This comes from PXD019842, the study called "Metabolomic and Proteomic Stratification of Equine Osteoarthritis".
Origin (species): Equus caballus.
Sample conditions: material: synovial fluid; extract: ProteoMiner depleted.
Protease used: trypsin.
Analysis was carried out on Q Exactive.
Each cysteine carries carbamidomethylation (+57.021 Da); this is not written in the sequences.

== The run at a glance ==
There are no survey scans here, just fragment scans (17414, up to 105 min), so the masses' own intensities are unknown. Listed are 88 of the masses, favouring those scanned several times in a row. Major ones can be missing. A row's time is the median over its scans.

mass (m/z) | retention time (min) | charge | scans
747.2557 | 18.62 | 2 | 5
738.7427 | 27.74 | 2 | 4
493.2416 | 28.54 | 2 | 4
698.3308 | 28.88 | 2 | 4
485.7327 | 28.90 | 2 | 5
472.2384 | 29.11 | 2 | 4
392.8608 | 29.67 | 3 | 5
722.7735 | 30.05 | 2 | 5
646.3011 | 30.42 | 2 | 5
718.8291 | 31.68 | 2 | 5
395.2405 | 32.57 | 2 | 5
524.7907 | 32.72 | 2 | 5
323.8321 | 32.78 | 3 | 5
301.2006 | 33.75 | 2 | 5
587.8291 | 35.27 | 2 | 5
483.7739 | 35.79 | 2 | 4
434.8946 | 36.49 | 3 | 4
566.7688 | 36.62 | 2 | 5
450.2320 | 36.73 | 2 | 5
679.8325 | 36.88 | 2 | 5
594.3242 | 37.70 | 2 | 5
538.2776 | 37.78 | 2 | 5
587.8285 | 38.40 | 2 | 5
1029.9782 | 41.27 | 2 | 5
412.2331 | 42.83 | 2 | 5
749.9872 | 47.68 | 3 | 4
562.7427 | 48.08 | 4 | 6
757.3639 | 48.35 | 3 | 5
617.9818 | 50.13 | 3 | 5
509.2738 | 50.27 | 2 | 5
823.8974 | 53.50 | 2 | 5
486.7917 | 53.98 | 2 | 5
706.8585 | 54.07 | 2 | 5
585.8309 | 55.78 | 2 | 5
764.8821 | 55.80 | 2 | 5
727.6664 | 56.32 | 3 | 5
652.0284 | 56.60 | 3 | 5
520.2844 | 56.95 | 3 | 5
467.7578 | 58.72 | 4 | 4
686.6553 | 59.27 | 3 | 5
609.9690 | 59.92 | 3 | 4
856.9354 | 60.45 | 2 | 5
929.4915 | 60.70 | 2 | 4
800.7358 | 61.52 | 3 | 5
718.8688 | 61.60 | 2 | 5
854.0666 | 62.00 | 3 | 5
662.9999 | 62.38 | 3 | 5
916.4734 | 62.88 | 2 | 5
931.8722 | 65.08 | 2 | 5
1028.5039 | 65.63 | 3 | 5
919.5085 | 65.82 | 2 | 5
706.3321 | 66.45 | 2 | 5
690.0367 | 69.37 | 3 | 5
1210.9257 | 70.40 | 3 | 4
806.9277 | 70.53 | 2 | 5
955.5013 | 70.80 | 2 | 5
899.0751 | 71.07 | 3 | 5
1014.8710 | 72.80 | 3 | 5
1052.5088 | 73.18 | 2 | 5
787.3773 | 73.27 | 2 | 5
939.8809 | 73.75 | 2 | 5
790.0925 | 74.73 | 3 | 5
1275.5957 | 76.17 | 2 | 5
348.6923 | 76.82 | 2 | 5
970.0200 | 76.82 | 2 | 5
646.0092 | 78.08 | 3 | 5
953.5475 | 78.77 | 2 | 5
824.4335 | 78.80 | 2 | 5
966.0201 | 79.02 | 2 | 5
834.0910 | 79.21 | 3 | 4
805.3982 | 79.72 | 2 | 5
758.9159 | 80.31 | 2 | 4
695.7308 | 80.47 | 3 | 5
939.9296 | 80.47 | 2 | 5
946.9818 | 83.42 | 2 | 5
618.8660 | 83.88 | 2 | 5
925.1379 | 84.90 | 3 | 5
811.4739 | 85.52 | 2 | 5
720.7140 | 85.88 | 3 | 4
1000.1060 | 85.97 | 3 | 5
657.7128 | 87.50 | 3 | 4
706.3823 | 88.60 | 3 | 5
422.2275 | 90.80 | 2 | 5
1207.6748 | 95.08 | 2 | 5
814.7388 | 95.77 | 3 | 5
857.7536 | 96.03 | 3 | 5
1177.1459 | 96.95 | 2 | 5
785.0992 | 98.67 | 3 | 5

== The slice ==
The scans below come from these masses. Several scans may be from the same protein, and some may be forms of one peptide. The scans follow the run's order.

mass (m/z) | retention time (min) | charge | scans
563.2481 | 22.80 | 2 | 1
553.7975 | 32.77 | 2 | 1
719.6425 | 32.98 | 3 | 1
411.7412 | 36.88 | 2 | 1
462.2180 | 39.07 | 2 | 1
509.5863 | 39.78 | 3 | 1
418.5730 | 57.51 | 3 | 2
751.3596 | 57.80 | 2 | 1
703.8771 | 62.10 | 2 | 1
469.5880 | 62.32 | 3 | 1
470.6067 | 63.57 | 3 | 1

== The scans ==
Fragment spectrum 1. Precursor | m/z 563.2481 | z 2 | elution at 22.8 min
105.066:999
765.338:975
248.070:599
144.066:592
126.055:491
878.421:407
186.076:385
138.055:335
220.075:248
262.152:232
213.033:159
Ion assignments: y2+ at 262.152, y7+ at 765.338, y8+ at 878.421, b2+ at 248.070, a2+ at 220.075
Peptide: SCIGETSESR, probability 0.90

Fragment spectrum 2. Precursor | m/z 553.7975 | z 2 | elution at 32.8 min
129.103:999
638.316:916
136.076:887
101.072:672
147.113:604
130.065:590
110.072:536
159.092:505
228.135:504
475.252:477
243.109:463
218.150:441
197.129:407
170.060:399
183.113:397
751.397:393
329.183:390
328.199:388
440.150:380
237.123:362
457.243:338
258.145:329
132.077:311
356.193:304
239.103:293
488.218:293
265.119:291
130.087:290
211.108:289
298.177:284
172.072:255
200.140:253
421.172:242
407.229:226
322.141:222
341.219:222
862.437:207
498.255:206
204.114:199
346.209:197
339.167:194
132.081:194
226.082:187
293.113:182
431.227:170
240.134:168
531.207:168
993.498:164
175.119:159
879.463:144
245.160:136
Ion assignments: y1+ at 147.113, y2+ at 218.150, y3+ at 346.209, y4+ at 475.252, y5+ at 638.316, y6+ at 751.397, y7+ at 879.463, y8+ at 993.498, b2+ at 228.135, b3+ at 356.193, y1-H2O+ at 129.103, y1-NH3+ at 130.087, y3-NH3+ at 329.183, y4-H2O+ at 457.243, y7-NH3+ at 862.437, y7-H2O++ at 431.227, b2-NH3+ at 211.108, b3-NH3+ at 339.167, a2+ at 200.140, a3+ at 328.199, internal NQ at 243.109, internal YE-CO at 265.119, internal YE at 293.113, internal YEQ at 421.172, immonium Q at 101.072, immonium Y at 136.076
Peptide: INQLYEQAK, probability 0.99

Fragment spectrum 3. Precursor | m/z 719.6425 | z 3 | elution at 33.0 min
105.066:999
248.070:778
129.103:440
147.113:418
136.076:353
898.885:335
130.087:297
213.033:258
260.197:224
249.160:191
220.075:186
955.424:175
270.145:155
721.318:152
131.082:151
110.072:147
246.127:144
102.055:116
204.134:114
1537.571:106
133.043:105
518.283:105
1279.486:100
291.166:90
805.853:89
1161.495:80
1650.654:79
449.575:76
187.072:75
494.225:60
Ion assignments: y1+ at 147.113, y2+ at 260.197, y4+ at 518.283, y13++ at 805.853, y15++ at 898.885, y16++ at 955.424, b2+ at 248.070, y1-H2O+ at 129.103, y1-NH3+ at 130.087, a2+ at 220.075, immonium E at 102.055, immonium C(cam) at 133.043
Peptide: SCIGETSESRQCEDEELK, probability 0.90

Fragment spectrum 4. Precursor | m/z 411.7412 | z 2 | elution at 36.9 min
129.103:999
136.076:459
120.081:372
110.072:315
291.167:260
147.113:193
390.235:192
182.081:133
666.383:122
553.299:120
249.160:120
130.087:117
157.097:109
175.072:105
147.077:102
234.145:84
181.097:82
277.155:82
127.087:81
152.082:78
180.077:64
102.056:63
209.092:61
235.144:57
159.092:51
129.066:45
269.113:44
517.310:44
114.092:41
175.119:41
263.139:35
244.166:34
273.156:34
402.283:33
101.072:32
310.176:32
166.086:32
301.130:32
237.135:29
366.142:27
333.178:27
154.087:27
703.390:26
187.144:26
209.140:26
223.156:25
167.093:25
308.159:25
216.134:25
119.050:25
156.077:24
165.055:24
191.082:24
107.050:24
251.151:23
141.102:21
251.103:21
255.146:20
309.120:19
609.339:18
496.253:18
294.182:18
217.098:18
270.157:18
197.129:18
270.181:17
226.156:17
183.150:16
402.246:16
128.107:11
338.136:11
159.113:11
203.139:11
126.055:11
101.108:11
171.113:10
Ion assignments: y1+ at 147.113, y2+ at 234.145, y3+ at 291.167, y4+ at 390.235, y5+ at 553.299, y5++ at 277.155, y6+ at 666.383, b2+ at 157.097, b3+ at 270.181, y1-NH3+ at 130.087, y2-H2O+ at 216.134, y3-H2O+ at 273.156, a2+ at 129.103, internal YV-CO at 235.144, internal YV at 263.139, immonium K at 101.108, immonium Y at 136.076
Peptide: GVLYVGSK, probability 0.99

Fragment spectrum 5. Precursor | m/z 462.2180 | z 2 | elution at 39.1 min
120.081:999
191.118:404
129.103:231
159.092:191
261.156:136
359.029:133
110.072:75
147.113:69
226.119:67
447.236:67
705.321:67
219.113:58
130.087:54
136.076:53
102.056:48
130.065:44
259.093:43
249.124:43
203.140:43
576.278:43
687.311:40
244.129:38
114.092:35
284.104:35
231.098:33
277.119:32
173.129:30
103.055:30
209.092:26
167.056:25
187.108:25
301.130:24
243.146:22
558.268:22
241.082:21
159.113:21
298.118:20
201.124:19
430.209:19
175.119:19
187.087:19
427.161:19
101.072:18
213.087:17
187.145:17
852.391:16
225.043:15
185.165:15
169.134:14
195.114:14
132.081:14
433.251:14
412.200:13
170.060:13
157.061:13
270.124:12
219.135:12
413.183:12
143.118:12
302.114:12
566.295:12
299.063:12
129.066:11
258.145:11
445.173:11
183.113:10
Ion assignments: y1+ at 147.113, y2+ at 261.156, y3+ at 447.236, y4+ at 576.278, y5+ at 705.321, y6+ at 852.391, b2+ at 219.113, y1-H2O+ at 129.103, y1-NH3+ at 130.087, y2-H2O+ at 243.146, y2-NH3+ at 244.129, y3-NH3+ at 430.209, y4-H2O+ at 558.268, y5-H2O+ at 687.311, a2+ at 191.118, internal EE-CO at 231.098, internal EE-H2O at 241.082, internal FE-CO at 249.124, internal EE at 259.093, internal FE at 277.119, internal WN at 301.130, internal EEW-H2O at 427.161, internal EEW at 445.173, immonium E at 102.056, immonium F at 120.081, immonium W at 159.092
Peptide: AFEEWNK, probability 0.99

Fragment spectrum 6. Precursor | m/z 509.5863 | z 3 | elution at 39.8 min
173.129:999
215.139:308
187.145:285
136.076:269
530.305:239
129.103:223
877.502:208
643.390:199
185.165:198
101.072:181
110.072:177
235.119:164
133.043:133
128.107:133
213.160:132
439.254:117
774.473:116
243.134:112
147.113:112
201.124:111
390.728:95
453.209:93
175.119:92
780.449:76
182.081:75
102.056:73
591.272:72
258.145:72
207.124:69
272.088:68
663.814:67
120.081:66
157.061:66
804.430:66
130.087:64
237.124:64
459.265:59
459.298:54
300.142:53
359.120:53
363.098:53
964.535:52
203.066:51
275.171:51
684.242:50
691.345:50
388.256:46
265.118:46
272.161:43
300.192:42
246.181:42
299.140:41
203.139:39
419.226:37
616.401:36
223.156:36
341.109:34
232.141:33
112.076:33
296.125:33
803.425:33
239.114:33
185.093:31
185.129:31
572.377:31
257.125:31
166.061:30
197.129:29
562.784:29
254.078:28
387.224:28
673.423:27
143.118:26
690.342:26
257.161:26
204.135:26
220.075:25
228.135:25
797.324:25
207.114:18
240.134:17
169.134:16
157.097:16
Ion assignments: y1+ at 175.119, y2+ at 232.141, y4+ at 459.265, y5+ at 530.305, y6+ at 643.390, y7+ at 780.449, y7++ at 390.728, y8+ at 877.502, y8++ at 439.254, y9+ at 964.535, y10++ at 562.784, y12++ at 663.814, b2+ at 201.124, a2+ at 173.129, internal SDC at 363.098, immonium H at 110.072, immonium C(cam) at 133.043
Peptide: TVSDCSPHIANIGR, probability 0.99

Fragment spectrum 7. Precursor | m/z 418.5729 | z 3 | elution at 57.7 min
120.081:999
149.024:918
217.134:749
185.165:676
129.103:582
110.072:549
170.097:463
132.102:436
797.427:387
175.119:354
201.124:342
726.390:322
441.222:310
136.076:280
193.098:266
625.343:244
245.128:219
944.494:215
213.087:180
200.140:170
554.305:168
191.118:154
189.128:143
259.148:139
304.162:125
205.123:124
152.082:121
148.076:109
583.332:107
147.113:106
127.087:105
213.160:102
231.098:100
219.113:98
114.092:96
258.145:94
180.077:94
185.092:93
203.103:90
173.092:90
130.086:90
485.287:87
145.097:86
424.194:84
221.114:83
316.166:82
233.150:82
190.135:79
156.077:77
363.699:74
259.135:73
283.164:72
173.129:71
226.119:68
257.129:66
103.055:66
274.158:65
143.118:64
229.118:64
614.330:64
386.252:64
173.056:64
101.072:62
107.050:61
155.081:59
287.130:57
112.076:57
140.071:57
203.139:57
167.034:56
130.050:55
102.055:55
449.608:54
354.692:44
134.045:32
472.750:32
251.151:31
Ion assignments: y1+ at 175.119, y2+ at 304.162, y3+ at 441.222, y3++ at 221.114, y4+ at 554.305, y5+ at 625.343, y6+ at 726.390, y6++ at 363.699, y7+ at 797.427, y8+ at 944.494, y8++ at 472.750, b2+ at 213.160, y3-NH3+ at 424.194, y6-H2O++ at 354.692, a2+ at 185.165, internal PFA at 316.166, immonium E at 102.055, immonium H at 110.072, immonium F at 120.081
Peptide: LVPFATALHER, probability 0.99

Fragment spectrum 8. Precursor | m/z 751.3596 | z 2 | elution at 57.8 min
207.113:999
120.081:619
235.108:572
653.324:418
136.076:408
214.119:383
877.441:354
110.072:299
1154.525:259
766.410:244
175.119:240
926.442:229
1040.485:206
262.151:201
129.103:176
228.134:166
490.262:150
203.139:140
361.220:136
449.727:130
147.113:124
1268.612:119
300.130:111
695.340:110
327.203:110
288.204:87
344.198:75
Ion assignments: y1+ at 175.119, y2+ at 262.151, y3+ at 361.220, y4+ at 490.262, y5+ at 653.324, y6+ at 766.410, y7+ at 926.442, y8+ at 1040.485, y9+ at 1154.525, b2+ at 235.108, a2+ at 207.113, internal LN at 228.134, immonium F at 120.081, immonium Y at 136.076
Peptide: SFLNNCIYEVSR, probability 0.99

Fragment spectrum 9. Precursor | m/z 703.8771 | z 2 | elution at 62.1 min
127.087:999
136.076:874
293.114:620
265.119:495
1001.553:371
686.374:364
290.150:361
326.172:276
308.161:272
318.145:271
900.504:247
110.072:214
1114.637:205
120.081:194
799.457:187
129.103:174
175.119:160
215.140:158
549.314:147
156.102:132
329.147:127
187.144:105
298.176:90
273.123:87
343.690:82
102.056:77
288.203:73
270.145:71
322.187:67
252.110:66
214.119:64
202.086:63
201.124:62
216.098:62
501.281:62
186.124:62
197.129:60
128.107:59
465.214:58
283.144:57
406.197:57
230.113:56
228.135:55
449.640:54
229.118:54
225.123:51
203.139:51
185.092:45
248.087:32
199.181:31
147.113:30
Ion assignments: y1+ at 175.119, y2+ at 322.187, y4+ at 549.314, y5+ at 686.374, y5++ at 343.690, y6+ at 799.457, y7+ at 900.504, y8+ at 1001.553, y8++ at 501.281, y9+ at 1114.637, b2+ at 293.114, b3+ at 406.197, a2+ at 265.119, internal IT-CO at 187.144, internal IT-H2O at 197.129, internal IT at 215.140, internal NL at 228.135, internal HN at 252.110, immonium E at 102.056, immonium H at 110.072, immonium F at 120.081, immonium Y at 136.076
Peptide: YEITTIHNLFR, probability 0.99

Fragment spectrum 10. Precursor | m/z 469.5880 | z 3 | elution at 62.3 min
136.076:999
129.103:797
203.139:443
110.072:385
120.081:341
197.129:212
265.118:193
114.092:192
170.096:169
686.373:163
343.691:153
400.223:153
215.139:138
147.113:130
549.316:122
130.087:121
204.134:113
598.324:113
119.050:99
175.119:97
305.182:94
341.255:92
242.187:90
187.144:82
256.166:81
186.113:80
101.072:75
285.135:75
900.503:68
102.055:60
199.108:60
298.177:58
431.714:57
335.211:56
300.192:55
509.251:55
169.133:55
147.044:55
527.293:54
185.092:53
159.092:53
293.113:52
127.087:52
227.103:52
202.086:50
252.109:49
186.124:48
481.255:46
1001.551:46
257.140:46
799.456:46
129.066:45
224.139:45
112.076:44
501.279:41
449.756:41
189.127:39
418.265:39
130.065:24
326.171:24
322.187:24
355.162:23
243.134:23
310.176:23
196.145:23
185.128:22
Same neutral mass as scan 9, at another charge and at about the same time. Shared peaks include scan 9's y2+, y4+, y5+, y5++, y6+, y7+, y8+ and y8++.
Ion assignments: y1+ at 175.119, y2+ at 322.187, y4+ at 549.316, y5+ at 686.373, y5++ at 343.691, y6+ at 799.456, y7+ at 900.503, y8+ at 1001.551, y8++ at 501.279, b2+ at 293.113, a2+ at 265.118, immonium E at 102.055, immonium H at 110.072, immonium F at 120.081, immonium Y at 136.076
Peptide: YEITTIHNLFR, probability 0.99

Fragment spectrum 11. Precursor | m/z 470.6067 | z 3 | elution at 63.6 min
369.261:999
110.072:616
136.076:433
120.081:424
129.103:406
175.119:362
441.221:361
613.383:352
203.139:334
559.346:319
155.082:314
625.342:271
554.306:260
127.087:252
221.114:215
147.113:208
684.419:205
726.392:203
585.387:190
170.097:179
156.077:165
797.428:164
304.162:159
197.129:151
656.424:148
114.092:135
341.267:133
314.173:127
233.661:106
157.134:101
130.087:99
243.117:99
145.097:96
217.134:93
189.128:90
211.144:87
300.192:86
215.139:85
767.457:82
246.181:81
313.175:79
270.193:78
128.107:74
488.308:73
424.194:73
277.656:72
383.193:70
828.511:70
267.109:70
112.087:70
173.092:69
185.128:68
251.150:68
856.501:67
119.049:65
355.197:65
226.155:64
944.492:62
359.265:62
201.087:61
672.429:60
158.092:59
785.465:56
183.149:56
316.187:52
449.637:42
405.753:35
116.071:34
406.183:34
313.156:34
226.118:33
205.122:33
Relative to scan 7, the neutral mass is about 156.10 Da heavier. The peaks in common include scan 7's y2+, y3+, y3++, y4+, y5+, y6+, y7+ and y8+. Moved by the same mass: scan 7's b2+ to 369.261 (b3+ here).
Ion assignments: y1+ at 175.119, y2+ at 304.162, y3+ at 441.221, y3++ at 221.114, y4+ at 554.306, y4++ at 277.656, y5+ at 625.342, y5++ at 313.175, y6+ at 726.392, y7+ at 797.428, y8+ at 944.492, b2+ at 270.193, b3+ at 369.261, b4++ at 233.661, b5+ at 613.383, b6+ at 684.419, b7+ at 785.465, b8+ at 856.501, y1-NH3+ at 158.092, y3-NH3+ at 424.194, b2-NH3++ at 127.087, b7-H2O+ at 767.457, a3+ at 341.267, a5+ at 585.387, a6+ at 656.424, a8+ at 828.511, internal AT-CO at 145.097, internal AT-H2O at 155.082, internal AL-CO at 157.134, internal AT at 173.092, internal AL at 185.128, internal VP at 197.129, internal LH at 251.150, internal HE at 267.109, immonium H at 110.072, immonium R-NH3 at 112.087, immonium F at 120.081
Peptide: RLVPFATALHER, probability 0.99

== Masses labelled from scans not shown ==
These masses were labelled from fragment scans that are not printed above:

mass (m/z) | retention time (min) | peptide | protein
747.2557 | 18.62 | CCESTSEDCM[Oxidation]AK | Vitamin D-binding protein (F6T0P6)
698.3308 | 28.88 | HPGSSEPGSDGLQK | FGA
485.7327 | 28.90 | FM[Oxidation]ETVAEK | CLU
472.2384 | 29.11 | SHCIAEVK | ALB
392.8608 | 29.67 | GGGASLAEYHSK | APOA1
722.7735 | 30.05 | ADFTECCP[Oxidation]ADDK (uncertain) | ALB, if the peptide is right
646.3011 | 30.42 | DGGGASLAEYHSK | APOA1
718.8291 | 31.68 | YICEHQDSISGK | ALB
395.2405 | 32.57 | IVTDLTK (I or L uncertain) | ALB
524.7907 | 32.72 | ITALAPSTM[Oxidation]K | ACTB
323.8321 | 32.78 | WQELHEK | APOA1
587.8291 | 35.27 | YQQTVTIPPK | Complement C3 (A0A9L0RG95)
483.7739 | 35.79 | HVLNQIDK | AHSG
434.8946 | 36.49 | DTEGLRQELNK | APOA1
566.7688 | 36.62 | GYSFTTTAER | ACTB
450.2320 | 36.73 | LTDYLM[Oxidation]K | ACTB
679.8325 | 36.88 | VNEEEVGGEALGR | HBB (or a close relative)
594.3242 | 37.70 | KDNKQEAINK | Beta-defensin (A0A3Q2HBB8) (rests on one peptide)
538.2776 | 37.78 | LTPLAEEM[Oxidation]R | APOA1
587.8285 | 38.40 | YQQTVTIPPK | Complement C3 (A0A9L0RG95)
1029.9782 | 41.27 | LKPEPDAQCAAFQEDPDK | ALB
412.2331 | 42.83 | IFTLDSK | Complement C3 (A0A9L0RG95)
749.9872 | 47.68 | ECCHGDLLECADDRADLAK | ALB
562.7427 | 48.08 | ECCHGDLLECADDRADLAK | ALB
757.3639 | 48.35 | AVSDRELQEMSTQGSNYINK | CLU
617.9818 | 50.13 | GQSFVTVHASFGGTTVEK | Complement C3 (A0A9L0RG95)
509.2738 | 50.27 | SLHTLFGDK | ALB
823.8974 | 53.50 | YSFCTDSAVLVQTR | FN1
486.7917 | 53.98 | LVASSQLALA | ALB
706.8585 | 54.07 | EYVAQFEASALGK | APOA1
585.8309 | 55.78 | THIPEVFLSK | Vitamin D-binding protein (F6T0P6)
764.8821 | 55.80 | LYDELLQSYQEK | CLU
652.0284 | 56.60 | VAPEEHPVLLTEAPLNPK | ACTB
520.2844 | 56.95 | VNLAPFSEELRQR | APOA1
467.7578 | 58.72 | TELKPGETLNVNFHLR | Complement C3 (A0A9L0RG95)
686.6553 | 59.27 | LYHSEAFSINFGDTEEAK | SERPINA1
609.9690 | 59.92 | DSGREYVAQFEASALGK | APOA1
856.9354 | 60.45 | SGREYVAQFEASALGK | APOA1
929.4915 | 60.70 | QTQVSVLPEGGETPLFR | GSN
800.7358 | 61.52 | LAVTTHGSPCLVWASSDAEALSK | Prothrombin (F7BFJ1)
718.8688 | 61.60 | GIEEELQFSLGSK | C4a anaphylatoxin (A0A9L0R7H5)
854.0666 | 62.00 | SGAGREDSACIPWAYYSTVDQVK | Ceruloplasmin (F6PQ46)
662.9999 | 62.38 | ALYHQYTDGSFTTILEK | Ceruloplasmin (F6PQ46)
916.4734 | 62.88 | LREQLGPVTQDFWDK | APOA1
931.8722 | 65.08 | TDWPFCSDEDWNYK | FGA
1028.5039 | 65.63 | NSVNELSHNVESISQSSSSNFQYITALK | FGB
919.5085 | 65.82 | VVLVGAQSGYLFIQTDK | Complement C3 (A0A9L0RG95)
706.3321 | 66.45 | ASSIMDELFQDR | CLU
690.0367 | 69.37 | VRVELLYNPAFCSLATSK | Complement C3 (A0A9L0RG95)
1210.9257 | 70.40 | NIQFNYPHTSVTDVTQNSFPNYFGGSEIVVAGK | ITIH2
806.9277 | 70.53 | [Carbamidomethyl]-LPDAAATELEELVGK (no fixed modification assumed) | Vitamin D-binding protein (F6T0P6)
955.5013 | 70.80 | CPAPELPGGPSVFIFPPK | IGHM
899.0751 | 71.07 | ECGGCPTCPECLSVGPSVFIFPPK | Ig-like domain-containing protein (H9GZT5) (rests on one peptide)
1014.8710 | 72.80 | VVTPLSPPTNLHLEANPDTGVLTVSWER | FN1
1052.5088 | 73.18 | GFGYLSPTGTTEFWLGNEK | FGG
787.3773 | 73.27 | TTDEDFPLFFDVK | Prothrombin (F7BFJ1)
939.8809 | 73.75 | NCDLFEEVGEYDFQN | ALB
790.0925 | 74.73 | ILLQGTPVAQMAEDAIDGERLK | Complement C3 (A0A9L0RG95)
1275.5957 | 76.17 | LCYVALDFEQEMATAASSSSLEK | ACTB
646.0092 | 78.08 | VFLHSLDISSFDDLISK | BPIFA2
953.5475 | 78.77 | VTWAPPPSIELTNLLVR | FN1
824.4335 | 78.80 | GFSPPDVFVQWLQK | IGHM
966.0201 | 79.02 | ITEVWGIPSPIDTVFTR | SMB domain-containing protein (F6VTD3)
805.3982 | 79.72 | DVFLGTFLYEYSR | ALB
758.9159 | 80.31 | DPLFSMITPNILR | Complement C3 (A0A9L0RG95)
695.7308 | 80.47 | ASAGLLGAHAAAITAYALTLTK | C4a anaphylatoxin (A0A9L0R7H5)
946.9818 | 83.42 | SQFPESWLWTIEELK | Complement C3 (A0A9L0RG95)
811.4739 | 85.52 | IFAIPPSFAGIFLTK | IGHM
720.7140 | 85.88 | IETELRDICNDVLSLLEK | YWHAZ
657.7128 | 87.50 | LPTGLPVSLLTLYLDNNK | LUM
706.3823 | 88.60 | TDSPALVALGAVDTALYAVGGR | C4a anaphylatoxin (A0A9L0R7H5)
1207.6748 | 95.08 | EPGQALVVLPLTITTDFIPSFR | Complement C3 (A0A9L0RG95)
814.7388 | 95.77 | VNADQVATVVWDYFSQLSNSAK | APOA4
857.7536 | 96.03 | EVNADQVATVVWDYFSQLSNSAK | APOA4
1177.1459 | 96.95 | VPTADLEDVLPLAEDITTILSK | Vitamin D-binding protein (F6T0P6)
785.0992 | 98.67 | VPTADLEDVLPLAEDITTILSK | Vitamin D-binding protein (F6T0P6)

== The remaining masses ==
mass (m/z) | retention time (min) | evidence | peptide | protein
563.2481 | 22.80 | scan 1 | SCIGETSESR | Complement component C7 (A0A9L0TLN0)
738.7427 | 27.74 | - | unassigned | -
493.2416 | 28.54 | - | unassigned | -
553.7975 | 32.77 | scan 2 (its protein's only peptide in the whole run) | INQLYEQAK | FERMT2 (rests on one peptide)
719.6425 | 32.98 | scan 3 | SCIGETSESRQCEDEELK | Complement component C7 (A0A9L0TLN0)
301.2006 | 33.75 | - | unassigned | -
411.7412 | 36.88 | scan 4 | GVLYVGSK | SNCA
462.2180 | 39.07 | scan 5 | AFEEWNK | PGD
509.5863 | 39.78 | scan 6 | TVSDCSPHIANIGR | CAPZB
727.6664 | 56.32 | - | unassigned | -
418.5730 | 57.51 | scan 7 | LVPFATALHER | APOA4
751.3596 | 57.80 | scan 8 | SFLNNCIYEVSR | AFM
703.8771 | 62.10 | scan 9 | YEITTIHNLFR | SERPIND1
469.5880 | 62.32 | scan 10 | YEITTIHNLFR | SERPIND1
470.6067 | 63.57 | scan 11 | RLVPFATALHER | APOA4
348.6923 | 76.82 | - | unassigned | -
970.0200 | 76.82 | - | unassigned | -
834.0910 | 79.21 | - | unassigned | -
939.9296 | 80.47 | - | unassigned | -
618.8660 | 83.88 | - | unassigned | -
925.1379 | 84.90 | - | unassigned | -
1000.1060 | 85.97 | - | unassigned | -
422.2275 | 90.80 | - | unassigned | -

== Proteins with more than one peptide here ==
- Scans 1 and 3: 2 peptides of Complement component C7 (C7, A0A9L0TLN0). These scans cover residues 747-764 of its 1056 residues.
- Scans 7 and 11: 2 peptides of Apolipoprotein A-IV (APOA4, A0A5F5PEE6). These scans cover residues 79-90 of its 381 residues.